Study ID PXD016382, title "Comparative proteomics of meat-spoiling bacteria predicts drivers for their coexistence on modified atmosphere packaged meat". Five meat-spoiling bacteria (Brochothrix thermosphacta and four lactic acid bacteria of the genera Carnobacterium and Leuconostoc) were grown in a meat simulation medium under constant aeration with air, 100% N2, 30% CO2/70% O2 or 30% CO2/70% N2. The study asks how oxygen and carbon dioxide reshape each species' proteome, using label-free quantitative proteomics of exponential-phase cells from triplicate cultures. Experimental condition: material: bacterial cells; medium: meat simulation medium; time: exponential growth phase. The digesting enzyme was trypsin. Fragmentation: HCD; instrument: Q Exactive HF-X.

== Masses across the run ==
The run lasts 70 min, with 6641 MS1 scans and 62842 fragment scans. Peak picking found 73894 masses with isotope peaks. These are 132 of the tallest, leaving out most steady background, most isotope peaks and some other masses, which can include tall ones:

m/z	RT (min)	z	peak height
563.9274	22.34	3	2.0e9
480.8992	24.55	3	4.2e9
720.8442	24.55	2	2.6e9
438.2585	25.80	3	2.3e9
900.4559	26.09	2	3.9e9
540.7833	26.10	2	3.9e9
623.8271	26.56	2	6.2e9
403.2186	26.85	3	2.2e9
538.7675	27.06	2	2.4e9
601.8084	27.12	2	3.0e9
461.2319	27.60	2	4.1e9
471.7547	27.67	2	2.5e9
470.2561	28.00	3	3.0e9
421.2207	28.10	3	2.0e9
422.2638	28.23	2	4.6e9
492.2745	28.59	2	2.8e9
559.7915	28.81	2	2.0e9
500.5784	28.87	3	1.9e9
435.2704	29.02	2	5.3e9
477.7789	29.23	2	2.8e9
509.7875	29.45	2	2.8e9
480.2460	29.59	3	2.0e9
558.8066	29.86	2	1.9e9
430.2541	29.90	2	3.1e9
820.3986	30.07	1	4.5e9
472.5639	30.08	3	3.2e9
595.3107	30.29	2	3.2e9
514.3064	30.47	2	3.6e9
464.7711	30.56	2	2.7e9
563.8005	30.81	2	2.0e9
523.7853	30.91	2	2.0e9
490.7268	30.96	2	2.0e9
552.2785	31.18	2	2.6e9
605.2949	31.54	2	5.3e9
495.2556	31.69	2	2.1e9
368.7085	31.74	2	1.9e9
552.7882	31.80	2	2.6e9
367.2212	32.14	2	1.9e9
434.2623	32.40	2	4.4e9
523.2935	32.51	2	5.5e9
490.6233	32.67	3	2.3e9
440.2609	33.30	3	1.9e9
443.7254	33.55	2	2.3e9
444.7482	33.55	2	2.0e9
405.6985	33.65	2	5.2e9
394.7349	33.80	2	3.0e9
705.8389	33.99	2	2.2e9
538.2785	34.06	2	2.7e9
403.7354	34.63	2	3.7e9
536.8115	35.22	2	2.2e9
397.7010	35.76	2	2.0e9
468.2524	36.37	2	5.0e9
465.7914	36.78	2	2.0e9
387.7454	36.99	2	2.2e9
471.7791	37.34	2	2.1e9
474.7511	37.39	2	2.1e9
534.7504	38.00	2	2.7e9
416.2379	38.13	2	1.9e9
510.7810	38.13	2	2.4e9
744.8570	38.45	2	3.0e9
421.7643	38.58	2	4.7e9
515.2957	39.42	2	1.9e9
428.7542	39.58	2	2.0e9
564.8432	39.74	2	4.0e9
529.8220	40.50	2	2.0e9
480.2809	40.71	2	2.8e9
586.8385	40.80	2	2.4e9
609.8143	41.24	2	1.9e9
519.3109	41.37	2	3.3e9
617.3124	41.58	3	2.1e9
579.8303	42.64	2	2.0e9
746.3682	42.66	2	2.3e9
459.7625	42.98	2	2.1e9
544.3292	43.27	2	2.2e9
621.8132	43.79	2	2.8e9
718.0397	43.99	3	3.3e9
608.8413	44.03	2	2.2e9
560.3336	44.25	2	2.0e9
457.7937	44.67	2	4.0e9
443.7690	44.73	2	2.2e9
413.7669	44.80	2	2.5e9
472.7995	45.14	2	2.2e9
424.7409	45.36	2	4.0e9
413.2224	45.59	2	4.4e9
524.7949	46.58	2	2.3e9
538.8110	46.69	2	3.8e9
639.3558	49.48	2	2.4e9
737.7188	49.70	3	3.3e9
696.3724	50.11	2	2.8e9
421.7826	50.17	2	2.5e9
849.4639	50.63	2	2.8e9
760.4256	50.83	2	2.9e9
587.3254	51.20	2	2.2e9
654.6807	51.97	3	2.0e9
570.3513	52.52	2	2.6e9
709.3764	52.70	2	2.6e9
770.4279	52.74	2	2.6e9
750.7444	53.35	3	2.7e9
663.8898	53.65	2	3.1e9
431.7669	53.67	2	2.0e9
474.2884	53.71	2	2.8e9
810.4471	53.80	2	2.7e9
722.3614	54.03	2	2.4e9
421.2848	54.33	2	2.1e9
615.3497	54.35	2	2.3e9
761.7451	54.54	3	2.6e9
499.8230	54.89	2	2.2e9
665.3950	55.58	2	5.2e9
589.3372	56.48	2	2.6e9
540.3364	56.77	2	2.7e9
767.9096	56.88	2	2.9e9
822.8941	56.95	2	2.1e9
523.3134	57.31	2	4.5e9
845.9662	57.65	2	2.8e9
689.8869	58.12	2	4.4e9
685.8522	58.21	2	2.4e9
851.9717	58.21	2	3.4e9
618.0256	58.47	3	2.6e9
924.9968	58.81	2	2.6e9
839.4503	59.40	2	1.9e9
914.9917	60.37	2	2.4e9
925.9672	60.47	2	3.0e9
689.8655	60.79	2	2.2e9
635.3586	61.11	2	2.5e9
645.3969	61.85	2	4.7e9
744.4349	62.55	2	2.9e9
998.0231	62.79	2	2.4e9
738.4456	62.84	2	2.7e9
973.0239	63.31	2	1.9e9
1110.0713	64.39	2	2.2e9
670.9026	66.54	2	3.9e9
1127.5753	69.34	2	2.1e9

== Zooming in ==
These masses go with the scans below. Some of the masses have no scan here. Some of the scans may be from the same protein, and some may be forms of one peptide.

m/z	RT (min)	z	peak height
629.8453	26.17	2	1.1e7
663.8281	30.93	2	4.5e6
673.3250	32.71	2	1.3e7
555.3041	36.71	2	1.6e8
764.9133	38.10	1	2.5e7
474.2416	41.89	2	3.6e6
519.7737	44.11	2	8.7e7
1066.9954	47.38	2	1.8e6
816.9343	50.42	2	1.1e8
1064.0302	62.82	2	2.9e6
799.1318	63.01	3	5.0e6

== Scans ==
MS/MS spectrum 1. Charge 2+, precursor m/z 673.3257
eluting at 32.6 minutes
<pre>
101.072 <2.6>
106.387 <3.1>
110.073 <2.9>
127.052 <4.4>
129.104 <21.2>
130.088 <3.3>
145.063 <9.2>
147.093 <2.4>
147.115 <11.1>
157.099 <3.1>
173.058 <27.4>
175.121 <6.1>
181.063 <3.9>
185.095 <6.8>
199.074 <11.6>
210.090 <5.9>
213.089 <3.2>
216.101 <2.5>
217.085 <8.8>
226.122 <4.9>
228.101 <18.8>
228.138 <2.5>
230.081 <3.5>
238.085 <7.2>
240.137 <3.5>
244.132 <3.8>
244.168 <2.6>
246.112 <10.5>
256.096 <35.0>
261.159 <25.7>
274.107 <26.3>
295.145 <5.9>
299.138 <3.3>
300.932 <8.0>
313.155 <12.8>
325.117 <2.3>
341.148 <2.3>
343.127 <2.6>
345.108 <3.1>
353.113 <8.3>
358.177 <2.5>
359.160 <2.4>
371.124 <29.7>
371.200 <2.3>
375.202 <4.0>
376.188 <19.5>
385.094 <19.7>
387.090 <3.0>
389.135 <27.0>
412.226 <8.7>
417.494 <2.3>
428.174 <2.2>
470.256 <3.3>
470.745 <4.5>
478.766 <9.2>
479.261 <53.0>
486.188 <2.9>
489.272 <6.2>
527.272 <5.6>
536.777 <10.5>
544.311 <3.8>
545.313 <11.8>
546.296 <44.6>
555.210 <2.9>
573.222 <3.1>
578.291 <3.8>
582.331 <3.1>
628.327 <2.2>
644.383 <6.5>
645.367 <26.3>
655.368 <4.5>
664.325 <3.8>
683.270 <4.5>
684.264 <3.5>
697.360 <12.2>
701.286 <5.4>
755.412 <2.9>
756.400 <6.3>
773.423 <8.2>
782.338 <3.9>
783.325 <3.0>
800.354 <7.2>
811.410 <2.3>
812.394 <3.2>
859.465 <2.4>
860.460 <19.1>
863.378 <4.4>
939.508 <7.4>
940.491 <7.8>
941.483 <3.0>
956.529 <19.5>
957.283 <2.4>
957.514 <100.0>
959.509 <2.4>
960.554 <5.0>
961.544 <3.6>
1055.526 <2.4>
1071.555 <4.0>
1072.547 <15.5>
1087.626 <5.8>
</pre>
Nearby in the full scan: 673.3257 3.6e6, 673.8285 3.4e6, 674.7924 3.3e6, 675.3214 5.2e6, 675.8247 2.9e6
Explained peaks:
imm. Q 101.072
y1-H2O 129.104
y1-NH3 130.088
a2 145.063
y1 147.115
internal-VG 157.099
b2 173.058
internal-PS 185.095
internal-TD-H2O 199.074
internal-DP 213.089
internal-SQ 216.101
internal-TD 217.085
internal-QV 228.138
internal-N[+0.9840]N 230.081
y2-NH3 244.132
a3 246.112
b3-H2O 256.096
y2 261.159
b3 274.107
internal-PSQ-H2O 295.145
internal-PSQ 313.155
y3-H2O 358.177
y3-NH3 359.160
b4-H2O 371.124
y3 376.188
b4 389.135
internal-PSQV 412.226
y9-H2O^2 470.256
y9-NH3^2 470.745
y9^2 479.261
b5 486.188
y4 489.272
y10^2 536.777
y5 546.296
b6-H2O 555.210
b6 573.222
y11-H2O^2 578.291
internal-PSQVGL 582.331
y6 645.367
precursor-H2O^2 664.325
b7-H2O 683.270
b7-NH3 684.264
b7 701.286
y7-NH3 756.400
y7 773.423
b8-H2O 782.338
b8-NH3 783.325
b8 800.354
y8 860.460
y9-H2O 939.508
y9-NH3 940.491
y9 957.514
y10 1072.547
Best hit: DGTDPSQVGLN[+0.9840]NK
Est. probability: 0.95
Other contenders: none

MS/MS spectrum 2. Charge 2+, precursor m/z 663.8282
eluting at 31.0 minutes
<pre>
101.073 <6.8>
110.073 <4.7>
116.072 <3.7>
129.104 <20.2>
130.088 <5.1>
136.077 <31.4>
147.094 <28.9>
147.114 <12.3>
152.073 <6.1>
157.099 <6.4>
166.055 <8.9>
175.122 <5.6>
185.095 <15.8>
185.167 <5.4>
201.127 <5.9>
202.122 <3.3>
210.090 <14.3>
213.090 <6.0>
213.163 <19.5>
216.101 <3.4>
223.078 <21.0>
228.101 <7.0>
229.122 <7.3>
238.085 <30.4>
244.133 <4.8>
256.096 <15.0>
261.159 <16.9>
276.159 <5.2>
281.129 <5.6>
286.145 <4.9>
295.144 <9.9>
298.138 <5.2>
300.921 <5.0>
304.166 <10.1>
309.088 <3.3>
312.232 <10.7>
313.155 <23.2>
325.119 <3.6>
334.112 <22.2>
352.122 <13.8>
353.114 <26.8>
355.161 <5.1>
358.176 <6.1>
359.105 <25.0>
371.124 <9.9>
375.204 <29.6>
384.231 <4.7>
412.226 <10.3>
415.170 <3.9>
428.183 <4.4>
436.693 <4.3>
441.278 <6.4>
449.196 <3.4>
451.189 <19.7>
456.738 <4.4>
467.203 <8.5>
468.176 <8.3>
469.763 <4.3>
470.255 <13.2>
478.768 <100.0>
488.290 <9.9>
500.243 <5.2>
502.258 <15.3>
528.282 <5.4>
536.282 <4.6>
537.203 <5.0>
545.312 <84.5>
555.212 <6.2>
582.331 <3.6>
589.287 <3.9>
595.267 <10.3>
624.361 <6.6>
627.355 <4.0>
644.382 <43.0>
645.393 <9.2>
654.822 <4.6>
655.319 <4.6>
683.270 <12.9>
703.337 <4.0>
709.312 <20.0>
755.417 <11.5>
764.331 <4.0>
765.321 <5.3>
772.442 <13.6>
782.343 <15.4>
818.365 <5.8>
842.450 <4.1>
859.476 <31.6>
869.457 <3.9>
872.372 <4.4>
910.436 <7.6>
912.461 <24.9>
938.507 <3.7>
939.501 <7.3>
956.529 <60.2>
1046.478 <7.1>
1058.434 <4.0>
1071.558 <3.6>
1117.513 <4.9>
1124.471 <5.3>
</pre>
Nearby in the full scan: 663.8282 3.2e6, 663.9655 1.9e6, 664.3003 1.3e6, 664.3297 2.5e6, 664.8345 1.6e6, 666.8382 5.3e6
Explained peaks:
imm. Q 101.073
y1-H2O 129.104
y1-NH3 130.088
y1 147.114
internal-VG 157.099
internal-PS 185.095
internal-DP 213.090
internal-SQ 216.101
a3 228.101
b3-H2O 238.085
y2-NH3 244.133
b3 256.096
y2 261.159
internal-PSQ-H2O 295.144
internal-PSQ 313.155
b4-H2O 353.114
y3-NH3 358.176
b4 371.124
y3 375.204
internal-VGLN 384.231
internal-PSQV 412.226
internal-DPSQ 428.183
b5 468.176
y9-H2O^2 469.763
y9-NH3^2 470.255
y9^2 478.768
y4 488.290
y5-NH3 528.282
y10^2 536.282
b6-H2O 537.203
y5 545.312
b6 555.212
internal-PSQVGL 582.331
y6-NH3 627.355
y6 644.382
precursor-H2O^2 654.822
precursor-NH3^2 655.319
b7 683.270
y7-NH3 755.417
b8-H2O 764.331
b8-NH3 765.321
y7 772.442
b8 782.343
y8-NH3 842.450
y8 859.476
y9-NH3 939.501
y9 956.529
y10 1071.558
Best hit: D[-18.0106]GTDPSQVGLNNK
Est. probability: 0.50
Other contenders: DGT[-18.0106]DPSQVGLNNK (confidence 0.40)
The site of the modification is ambiguous.

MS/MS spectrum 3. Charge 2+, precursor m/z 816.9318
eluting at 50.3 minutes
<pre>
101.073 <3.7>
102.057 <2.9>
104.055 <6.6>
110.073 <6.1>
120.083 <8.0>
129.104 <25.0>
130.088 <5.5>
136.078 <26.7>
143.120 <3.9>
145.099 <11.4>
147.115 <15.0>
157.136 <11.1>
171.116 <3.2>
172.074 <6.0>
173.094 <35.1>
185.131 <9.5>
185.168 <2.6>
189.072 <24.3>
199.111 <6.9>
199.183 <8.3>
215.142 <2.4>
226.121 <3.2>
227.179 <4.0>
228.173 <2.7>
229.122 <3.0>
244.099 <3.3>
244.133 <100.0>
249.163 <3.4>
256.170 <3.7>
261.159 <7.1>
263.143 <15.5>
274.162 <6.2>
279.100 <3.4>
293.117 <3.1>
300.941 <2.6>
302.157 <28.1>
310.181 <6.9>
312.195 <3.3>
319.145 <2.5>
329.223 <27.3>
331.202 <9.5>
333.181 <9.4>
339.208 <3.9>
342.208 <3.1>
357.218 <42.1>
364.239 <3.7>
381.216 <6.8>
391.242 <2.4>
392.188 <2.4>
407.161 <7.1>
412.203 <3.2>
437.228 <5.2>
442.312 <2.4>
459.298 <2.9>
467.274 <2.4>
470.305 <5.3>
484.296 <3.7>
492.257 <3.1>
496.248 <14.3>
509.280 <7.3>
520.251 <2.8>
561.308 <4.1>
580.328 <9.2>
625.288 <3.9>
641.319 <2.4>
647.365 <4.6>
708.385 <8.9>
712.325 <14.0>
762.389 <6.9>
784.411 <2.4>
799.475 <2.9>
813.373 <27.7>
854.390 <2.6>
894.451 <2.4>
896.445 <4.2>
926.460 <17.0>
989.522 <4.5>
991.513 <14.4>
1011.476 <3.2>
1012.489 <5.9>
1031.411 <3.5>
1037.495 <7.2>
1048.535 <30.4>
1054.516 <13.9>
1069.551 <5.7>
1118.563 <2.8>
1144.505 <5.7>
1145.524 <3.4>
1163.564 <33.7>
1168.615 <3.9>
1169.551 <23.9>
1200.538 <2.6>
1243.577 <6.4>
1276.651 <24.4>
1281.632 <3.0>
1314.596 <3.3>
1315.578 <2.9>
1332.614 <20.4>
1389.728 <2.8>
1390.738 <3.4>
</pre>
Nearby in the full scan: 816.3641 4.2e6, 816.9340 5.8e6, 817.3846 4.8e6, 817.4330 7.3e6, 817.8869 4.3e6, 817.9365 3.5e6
Explained peaks:
imm. Q 101.073
y1-H2O 129.104
y1-NH3 130.088
imm. Y 136.078
a2 145.099
y1 147.115
internal-AI-CO 157.136
b2 173.094
internal-AI 185.131
b3-H2O 226.121
internal-ID 229.122
b3 244.133
internal-AAI 256.170
y2 310.181
a4 329.223
b4-H2O 339.208
internal-IID 342.208
b4 357.218
y3 381.216
internal-PWQ 412.203
a5 442.312
b5 470.305
y4-NH3 492.257
y4 509.280
y7 894.451
y8 991.513
y9 1048.535
y10 1163.564
y11 1276.651
y12 1389.728
y12 13C 1390.738
Best hit: TAAIIDGPWQAQAYK
Est. probability: 0.99
Other contenders: none
Further peaks fit a co-eluting peptide: LLHEFGSVEGVYENIDGMKPSK, 3+, precursor 817.09. Ions: b2 227.179, y3 331.202, b3 364.239, y4 459.298, y6 647.365, y7 762.389, b7 784.411, y9 989.522, b10 1069.551, y10 1118.563, b11 1168.615, y11 1281.632

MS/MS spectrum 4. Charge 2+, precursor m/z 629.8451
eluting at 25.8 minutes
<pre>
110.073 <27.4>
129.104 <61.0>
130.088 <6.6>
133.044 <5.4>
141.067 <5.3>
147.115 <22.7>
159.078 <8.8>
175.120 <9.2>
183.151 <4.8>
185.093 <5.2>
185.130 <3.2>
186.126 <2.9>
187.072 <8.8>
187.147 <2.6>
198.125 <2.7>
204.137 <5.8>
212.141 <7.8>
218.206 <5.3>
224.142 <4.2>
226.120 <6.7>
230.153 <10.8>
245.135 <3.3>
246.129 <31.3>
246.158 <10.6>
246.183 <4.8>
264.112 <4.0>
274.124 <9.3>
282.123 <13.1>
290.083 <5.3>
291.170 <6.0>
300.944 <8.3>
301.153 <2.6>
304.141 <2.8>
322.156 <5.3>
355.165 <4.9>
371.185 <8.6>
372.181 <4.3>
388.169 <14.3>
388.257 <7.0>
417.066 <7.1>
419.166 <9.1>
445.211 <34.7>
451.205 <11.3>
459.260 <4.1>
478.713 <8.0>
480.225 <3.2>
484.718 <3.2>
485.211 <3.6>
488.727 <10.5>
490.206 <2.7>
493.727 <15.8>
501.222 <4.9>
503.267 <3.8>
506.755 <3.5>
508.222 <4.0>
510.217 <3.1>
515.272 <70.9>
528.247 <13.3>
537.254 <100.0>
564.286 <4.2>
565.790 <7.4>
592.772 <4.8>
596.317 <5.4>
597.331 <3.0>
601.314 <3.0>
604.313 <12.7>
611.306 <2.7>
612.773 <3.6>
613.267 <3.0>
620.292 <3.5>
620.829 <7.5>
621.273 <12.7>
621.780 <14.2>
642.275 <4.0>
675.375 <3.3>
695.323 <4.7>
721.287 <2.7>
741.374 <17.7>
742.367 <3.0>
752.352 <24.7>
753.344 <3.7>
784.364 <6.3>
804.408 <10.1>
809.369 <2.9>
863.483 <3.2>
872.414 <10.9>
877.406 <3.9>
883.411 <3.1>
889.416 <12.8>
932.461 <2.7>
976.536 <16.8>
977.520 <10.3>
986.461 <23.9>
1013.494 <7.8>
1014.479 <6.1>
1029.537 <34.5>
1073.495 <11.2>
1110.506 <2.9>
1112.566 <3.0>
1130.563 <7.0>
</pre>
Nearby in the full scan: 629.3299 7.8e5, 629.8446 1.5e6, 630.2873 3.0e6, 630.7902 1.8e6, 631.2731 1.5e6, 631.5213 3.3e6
Explained peaks:
y1-H2O 129.104
y1-NH3 130.088
y1 147.115
b2-H2O 212.141
b2 230.153
y2 246.183
internal-PQE 355.165
y4 388.257
y10-NH3^2 506.755
y10^2 515.272
y11^2 565.790
precursor-H2O^2 620.829
internal-PQETAD 642.275
y7 675.375
y8 804.408
y9 932.461
b10 1013.494
y10 1029.537
b11 1112.566
y11 1130.563
Best hit: KTPQETADAAVK
Est. probability: 0.99
Other contenders: none
Further peaks fit a co-eluting peptide: GEPSHGMIC[+57.0215]SGK, 2+, precursor 630.29. Ions: b2 187.072, y2 204.137, y3 291.170, b5 508.222, y5 564.286, y6 695.323, y7 752.352, b8 809.369, y10 1073.495

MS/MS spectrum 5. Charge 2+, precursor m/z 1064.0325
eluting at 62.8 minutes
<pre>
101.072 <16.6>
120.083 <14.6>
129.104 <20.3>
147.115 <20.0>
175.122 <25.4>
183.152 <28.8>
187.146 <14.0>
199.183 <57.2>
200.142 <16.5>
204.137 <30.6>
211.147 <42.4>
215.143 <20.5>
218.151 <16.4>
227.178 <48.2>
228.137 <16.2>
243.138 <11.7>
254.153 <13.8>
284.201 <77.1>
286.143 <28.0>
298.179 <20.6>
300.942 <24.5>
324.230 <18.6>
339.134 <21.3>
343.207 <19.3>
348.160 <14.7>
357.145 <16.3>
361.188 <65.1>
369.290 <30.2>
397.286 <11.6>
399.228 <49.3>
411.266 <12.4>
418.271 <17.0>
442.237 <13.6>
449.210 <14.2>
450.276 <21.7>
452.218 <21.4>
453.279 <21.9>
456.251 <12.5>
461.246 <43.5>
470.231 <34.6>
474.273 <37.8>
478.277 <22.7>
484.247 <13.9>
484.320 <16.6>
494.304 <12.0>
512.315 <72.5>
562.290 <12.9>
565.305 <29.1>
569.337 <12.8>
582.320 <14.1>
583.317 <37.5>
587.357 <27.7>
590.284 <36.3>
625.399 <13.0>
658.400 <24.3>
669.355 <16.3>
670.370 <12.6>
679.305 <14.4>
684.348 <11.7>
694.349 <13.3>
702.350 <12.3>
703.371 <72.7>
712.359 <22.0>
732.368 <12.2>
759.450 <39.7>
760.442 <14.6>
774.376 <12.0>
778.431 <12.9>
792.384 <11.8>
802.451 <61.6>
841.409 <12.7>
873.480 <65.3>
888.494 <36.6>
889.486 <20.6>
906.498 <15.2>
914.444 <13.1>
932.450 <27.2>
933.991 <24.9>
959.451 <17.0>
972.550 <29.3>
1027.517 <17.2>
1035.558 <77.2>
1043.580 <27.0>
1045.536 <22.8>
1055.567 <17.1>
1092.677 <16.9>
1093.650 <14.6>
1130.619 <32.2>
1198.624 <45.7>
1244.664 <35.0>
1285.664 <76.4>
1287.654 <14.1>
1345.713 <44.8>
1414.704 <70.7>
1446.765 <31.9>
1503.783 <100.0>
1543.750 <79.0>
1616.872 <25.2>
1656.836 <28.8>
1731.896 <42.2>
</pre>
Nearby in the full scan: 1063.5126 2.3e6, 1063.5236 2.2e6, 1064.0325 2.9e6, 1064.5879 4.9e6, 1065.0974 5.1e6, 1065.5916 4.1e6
Explained peaks:
imm. F 120.083
y1 175.122
internal-LLG 284.201
internal-SPL 298.179
internal-PLL 324.230
b4-H2O 339.134
b4 357.145
y3 361.188
internal-SPLL 411.266
a5 442.237
internal-FETA 449.210
b5-H2O 452.218
internal-PLLE 453.279
b5 470.231
y4 474.273
b6-H2O 565.305
internal-PLLEE 582.320
b6 583.317
y5 587.357
y6 658.400
internal-PLLEES 669.355
b7-H2O 694.349
b7 712.359
y7 759.450
b8 841.409
y8 888.494
y16^2 933.991
y9 1035.558
y10 1198.624
y11 1285.664
y12 1414.704
y13 1543.750
y14 1656.836
Best hit: GDSPLLEESYFETALLGER at M+1
Est. probability: 0.99
Other contenders: none

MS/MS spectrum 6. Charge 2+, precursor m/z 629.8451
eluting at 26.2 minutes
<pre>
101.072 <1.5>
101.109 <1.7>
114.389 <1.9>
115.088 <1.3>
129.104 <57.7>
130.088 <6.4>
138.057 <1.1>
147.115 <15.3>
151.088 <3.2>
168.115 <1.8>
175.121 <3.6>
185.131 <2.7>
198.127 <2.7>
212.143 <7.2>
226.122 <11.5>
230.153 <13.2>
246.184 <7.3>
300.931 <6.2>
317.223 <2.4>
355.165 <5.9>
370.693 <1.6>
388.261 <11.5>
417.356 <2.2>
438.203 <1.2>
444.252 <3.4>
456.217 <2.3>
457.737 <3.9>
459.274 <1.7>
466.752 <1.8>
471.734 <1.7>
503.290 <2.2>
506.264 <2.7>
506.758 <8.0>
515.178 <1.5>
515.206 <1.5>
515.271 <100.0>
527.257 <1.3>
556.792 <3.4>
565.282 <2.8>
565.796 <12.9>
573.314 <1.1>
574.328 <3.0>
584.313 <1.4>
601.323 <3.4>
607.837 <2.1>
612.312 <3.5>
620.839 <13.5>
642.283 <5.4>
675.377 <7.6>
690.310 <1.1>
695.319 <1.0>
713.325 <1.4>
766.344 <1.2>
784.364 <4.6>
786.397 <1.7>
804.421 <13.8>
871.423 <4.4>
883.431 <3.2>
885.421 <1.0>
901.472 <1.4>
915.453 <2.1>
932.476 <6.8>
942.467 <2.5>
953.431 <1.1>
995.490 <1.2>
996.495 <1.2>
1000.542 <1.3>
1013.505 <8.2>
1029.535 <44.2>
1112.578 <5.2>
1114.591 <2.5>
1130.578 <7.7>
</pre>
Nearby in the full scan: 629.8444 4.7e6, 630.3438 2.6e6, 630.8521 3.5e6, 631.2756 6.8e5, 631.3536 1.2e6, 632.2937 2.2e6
Same precursor as scan 4 and at about the same time. Recurring here: that scan's y4, y7, y8, y9, y10, y10^2, y11 and y11^2.
Explained peaks:
imm. Q 101.072
a1 101.109
y1-H2O 129.104
y1-NH3 130.088
y1 147.115
internal-PQ-CO 198.127
b2-H2O 212.143
internal-PQ 226.122
b2 230.153
y2 246.184
y3 317.223
internal-PQE 355.165
y4 388.261
internal-TPQE 456.217
y9-H2O^2 457.737
b9^2 471.734
y5 503.290
y10-H2O^2 506.264
y10-NH3^2 506.758
y10^2 515.271
internal-PQETA 527.257
b11^2 556.792
y11^2 565.796
y6 574.328
b5 584.313
precursor-H2O^2 620.839
internal-PQETAD 642.283
y7 675.377
y8 804.421
b8 871.423
y9-NH3 915.453
y9 932.476
b9 942.467
b10-H2O 995.490
b10-H2O 13C 996.495
b10 1013.505
y10 1029.535
b11 1112.578
y11 1130.578
Best hit: KTPQETADAAVK
Est. probability: 0.99
Other contenders: none

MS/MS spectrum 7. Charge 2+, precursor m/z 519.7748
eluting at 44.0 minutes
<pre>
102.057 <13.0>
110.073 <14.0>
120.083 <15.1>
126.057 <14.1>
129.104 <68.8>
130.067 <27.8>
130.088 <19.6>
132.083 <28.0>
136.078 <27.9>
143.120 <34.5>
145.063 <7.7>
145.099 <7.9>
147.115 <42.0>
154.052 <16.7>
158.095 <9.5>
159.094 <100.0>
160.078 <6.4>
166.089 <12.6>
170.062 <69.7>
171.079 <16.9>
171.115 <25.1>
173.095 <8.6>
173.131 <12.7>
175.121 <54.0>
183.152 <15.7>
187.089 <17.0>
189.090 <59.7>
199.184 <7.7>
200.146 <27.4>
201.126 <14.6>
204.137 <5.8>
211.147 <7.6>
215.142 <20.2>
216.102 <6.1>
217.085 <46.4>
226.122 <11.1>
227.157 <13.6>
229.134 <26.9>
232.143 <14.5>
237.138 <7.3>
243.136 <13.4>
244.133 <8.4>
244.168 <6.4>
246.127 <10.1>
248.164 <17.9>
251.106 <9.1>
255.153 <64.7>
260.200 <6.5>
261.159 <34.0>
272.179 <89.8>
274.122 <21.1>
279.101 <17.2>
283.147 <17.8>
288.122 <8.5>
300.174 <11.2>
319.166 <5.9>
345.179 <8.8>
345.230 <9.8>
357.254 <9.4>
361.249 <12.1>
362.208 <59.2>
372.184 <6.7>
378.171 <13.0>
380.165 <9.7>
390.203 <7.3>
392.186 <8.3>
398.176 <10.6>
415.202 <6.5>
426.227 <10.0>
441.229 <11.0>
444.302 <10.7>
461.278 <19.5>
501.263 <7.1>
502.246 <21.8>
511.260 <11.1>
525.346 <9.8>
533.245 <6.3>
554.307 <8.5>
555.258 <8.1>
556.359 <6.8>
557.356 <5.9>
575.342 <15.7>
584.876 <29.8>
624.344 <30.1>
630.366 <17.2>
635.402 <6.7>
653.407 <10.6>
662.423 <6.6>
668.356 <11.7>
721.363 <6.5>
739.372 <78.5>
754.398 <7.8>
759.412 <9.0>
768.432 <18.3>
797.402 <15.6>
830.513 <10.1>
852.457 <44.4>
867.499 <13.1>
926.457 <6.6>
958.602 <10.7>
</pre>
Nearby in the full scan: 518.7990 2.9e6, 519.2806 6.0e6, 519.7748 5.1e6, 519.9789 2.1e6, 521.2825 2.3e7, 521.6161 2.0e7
Explained peaks:
y1-H2O 129.104
y1-NH3 130.088
imm. Y 136.078
y1 147.115
imm. W 159.094
y2-NH3 244.133
y2 261.159
a2 272.179
b2 300.174
y3-NH3 345.179
y3 362.208
internal-DYV 378.171
internal-LDY 392.186
b3 415.202
y4 461.278
precursor-NH3^2 511.260
y5 624.344
y6-H2O 721.363
y6 739.372
y7 852.457
Best hit: WLDYVTNK
Est. probability: 0.99
Other contenders: none

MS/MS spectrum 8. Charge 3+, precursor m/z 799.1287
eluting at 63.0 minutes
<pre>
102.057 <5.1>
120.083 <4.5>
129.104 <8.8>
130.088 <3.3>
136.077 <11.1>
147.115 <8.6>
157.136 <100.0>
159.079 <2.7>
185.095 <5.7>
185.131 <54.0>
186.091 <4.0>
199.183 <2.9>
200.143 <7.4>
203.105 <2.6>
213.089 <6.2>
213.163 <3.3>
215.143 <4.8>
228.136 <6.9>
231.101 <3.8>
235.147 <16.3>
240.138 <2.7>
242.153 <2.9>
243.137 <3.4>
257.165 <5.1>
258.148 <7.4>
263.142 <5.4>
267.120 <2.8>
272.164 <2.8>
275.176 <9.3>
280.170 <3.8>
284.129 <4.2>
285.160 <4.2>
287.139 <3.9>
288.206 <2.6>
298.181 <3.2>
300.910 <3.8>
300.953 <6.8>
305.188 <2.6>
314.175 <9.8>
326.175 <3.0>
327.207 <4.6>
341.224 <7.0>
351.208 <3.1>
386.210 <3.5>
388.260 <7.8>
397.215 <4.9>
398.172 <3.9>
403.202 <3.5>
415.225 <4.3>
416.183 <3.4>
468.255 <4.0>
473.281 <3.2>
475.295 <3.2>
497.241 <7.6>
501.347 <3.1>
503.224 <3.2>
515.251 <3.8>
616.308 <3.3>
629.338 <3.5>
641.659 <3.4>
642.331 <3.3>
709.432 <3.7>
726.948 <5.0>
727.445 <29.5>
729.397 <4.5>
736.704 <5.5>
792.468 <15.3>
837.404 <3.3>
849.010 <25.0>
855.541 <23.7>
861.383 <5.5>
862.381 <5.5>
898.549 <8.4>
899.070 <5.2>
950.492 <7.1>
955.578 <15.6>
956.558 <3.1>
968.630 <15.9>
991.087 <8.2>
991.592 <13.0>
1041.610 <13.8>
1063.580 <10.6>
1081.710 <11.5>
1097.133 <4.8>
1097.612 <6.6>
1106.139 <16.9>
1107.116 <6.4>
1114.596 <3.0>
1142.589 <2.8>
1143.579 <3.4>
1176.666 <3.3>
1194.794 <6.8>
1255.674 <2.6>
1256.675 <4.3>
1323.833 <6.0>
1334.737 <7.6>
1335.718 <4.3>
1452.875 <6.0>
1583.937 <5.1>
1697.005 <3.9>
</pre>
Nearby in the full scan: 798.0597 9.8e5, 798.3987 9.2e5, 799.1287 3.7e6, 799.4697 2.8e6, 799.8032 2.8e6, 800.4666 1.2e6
Explained peaks:
imm. E 102.057
y1-H2O 129.104
y1-NH3 130.088
y1 147.115
a2 157.136
b2 185.131
internal-AN 186.091
internal-ET-CO 203.105
internal-ET-H2O 213.089
internal-VL 213.163
internal-IE-CO 215.143
internal-ET 231.101
internal-IQ 242.153
internal-IE 243.137
y2-H2O 257.165
y2-NH3 258.148
y2 275.176
internal-ANV 285.160
internal-TAN 287.139
b3 314.175
internal-NVL 327.207
internal-TANV 386.210
y3 388.260
b4-H2O 397.215
b4 415.225
internal-ETAN 416.183
b5-H2O 468.255
y4 501.347
internal-LMEE 503.224
y6-H2O 709.432
y12^2 726.948
y6 727.445
y13^2 792.468
y14^2 849.010
y7 855.541
y15^2 898.549
y16^2 955.578
y8 968.630
y17^2 991.087
y17^2 13C 991.592
y18^2 1041.610
y9 1081.710
y19-H2O^2 1097.133
y19-NH3^2 1097.612
y19^2 1106.139
y10 1194.794
y11 1323.833
y12 1452.875
y13 1583.937
y14 1697.005
Best hit: AIETANVLMEELLIKPEIIQK
Est. probability: 0.90
Other contenders: none

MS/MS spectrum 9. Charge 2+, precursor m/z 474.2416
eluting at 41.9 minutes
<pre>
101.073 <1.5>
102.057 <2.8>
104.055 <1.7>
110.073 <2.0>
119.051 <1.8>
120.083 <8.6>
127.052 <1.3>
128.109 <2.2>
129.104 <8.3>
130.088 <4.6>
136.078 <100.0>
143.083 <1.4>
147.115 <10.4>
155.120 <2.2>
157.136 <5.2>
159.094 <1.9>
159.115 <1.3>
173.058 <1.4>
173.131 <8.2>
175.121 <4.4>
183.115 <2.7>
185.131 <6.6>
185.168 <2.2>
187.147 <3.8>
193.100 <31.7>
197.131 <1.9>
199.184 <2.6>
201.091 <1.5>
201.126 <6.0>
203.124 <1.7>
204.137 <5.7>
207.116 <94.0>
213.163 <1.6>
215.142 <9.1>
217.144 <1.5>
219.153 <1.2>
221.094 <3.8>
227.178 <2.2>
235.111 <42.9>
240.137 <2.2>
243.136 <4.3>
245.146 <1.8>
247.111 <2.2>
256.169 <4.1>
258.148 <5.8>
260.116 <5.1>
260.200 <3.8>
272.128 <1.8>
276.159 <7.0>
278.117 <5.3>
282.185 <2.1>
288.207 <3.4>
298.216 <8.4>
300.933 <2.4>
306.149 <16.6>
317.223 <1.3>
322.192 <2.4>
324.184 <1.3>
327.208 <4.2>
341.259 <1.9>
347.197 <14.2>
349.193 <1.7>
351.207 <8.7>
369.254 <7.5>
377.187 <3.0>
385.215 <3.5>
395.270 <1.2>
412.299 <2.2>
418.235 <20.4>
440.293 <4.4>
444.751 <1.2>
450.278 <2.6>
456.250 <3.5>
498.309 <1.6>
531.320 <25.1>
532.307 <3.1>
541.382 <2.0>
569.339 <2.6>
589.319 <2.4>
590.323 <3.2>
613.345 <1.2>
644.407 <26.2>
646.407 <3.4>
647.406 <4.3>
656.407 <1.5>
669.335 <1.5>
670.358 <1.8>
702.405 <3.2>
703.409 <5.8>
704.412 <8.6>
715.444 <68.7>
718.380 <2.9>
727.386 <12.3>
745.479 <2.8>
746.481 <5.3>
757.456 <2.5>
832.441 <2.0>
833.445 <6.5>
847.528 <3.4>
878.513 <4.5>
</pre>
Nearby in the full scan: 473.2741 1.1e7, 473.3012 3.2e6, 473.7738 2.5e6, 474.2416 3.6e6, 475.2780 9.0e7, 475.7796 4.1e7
Explained peaks:
imm. F 120.083
y1-H2O 129.104
y1-NH3 130.088
imm. Y 136.078
y1 147.115
a2 193.100
y2 204.137
b2 221.094
b3 278.117
y3 351.207
internal-GGYV 377.187
y4 450.278
y5 613.345
y6 670.358
y7 727.386
Best hit: GYGGYVFGK
Est. probability: 0.95
Other contenders: none

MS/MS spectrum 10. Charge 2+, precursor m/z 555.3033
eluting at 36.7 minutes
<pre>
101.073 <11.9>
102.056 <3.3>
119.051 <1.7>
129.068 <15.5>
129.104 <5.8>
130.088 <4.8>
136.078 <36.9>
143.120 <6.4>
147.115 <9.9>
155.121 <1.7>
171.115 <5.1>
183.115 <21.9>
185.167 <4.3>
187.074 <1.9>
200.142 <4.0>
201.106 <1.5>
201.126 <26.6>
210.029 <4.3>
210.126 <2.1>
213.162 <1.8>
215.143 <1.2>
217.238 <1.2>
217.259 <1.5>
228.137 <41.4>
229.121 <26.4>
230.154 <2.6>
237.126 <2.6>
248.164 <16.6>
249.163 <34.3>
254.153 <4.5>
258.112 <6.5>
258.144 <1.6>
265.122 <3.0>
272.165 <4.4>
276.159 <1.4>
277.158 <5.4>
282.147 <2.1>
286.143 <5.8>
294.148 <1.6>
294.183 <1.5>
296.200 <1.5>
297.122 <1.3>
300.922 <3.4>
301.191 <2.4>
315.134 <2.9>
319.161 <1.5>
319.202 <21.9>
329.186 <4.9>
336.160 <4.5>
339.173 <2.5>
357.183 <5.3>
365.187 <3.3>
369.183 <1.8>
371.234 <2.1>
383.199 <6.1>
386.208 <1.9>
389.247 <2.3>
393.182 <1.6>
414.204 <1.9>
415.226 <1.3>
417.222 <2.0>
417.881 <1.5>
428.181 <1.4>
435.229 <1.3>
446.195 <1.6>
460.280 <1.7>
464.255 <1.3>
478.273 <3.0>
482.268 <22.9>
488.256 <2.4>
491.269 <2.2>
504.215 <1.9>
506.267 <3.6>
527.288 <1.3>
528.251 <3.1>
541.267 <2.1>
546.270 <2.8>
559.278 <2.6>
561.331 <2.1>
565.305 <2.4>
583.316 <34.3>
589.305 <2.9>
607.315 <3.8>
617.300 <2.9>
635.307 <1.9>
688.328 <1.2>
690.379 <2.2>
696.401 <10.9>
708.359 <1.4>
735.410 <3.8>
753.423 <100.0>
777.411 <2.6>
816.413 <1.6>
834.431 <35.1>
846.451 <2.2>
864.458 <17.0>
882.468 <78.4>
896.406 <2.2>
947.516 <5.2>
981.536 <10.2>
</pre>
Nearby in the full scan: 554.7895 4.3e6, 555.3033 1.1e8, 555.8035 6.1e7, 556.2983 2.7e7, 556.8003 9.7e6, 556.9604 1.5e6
Explained peaks:
a2 101.073
imm. E 102.056
b2 129.068
y1-H2O 129.104
y1-NH3 130.088
imm. Y 136.078
internal-AV-CO 143.120
y1 147.115
internal-AV 171.115
internal-EG 187.074
a3 200.142
internal-VE-CO 201.126
b3-H2O 210.126
internal-IT 215.143
b3 228.137
internal-VE 229.121
y2-H2O 230.154
internal-TY-CO 237.126
y2 248.164
internal-GIT-H2O 254.153
internal-TY 265.122
internal-GIT 272.165
internal-VEG 286.143
y3-H2O 301.191
y3 319.202
a4 329.186
internal-TYA 336.160
b4-H2O 339.173
b4 357.183
a5 386.208
b5 414.204
internal-GITY 435.229
y4-H2O 464.255
y4 482.268
y9^2 491.269
b6 527.288
y5-H2O 565.305
y5 583.316
y6 696.401
y7-H2O 735.410
y7 753.423
y8-H2O 864.458
y8 882.468
y9 981.536
Best hit: GAVEGITYATK
Est. probability: 0.99
Other contenders: none
Further peaks fit a co-eluting peptide: YLGSETALEK, 2+, precursor 555.79. Ions: y2 276.159, b2 277.158, y3 389.247, y4 460.280, y5 561.331, y6 690.379, y7 777.411, y8 834.431, y9 947.516

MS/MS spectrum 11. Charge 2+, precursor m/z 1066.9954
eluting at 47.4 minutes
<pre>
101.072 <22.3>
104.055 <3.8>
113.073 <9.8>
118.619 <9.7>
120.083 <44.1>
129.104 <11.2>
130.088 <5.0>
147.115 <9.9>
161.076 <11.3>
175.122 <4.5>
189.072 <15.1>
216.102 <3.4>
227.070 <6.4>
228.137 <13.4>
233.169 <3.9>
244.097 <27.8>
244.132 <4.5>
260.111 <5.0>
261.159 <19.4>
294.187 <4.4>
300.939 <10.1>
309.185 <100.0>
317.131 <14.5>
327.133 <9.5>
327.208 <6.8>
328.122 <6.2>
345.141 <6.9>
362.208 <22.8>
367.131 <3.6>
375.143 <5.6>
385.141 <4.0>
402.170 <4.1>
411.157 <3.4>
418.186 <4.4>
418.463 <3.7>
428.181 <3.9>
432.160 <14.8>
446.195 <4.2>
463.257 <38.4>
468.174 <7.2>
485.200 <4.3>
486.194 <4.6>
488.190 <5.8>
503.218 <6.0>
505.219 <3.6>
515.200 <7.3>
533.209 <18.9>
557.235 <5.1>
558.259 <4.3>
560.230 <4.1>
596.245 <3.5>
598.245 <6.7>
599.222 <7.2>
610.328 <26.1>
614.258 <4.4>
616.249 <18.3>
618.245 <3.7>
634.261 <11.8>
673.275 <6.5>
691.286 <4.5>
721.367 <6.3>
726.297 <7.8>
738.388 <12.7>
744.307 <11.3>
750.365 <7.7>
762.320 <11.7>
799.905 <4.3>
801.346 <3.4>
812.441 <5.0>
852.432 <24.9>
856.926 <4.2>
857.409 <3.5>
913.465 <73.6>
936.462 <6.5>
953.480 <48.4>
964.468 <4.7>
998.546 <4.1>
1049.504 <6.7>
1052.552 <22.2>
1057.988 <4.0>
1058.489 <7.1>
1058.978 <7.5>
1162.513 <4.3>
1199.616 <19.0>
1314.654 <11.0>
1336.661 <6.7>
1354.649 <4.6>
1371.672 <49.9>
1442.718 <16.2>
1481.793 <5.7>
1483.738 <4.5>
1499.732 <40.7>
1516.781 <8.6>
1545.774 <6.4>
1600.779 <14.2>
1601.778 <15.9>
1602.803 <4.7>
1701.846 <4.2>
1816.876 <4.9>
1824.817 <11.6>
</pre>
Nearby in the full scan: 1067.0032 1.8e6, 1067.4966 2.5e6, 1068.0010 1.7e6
Explained peaks:
imm. Q 101.072
imm. M 104.055
imm. F 120.083
y1-H2O 129.104
y1-NH3 130.088
y1 147.115
a2 161.076
b2 189.072
internal-TN 216.102
internal-QD 244.097
y2-NH3 244.132
internal-MQ 260.111
y2 261.159
b3 317.131
y3 362.208
b4 432.160
internal-QDTT 446.195
y4 463.257
b5-H2O 515.200
b5 533.209
y5 610.328
b6-H2O 616.249
b6 634.261
b7-H2O 673.275
b7 691.286
y6-NH3 721.367
y6 738.388
b8-H2O 744.307
y14^2 750.365
b8 762.320
y7 852.432
y8-NH3 936.462
y8 953.480
y9 1052.552
precursor-H2O^2 1057.988
precursor-NH3^2 1058.489
y10 1199.616
y11 1314.654
y12-NH3 1354.649
y12 1371.672
y13 1442.718
y14 1499.732
y15 1600.779
y15 13C 1601.778
Best hit: GMQDTTGAGDFVTNQFTTNK
Est. probability: 0.99
Other contenders: none

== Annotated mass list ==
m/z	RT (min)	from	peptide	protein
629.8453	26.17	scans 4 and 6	KTPQETADAAVK	Maltodextrin-binding protein (A0AAW9JVF5)
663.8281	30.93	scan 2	D[-18.0106]GTDPSQVGLNNK (site uncertain)	Maltodextrin-binding protein (A0AAW9JVF5)
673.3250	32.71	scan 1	DGTDPSQVGLN[+0.9840]NK	Maltodextrin-binding protein (A0AAW9JVF5)
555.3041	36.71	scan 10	GAVEGITYATK	Maltodextrin-binding protein (A0AAW9JVF5)
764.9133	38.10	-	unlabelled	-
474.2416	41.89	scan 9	GYGGYVFGK	Maltodextrin-binding protein (A0AAW9JVF5)
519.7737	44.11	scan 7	WLDYVTNK	Maltodextrin-binding protein (A0AAW9JVF5)
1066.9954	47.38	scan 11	GMQDTTGAGDFVTNQFTTNK	Maltodextrin-binding protein (A0AAW9JVF5)
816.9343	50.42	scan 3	TAAIIDGPWQAQAYK	Maltodextrin-binding protein (A0AAW9JVF5)
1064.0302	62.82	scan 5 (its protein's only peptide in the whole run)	GDSPLLEESYFETALLGER at M+1	Histidine phosphatase family protein (A0AAW9K045) (rests on one peptide)
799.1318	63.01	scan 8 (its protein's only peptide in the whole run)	AIETANVLMEELLIKPEIIQK	Histidine phosphatase family protein (A0AAW9K045) (rests on one peptide)

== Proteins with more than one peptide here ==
- Scans 1, 2, 3, 4, 6, 7, 9, 10 and 11: 7 peptides of Maltodextrin-binding protein (RAK27_08035, A0AAW9JVF5). These scans cover residues 204-236, 245-279, 323-330 and 399-410 of its 422 residues.
- Scans 5 and 8: 2 peptides of Histidine phosphatase family protein (RAK27_16470, A0AAW9K045). These scans cover residues 25-43 and 60-80 of its 210 residues.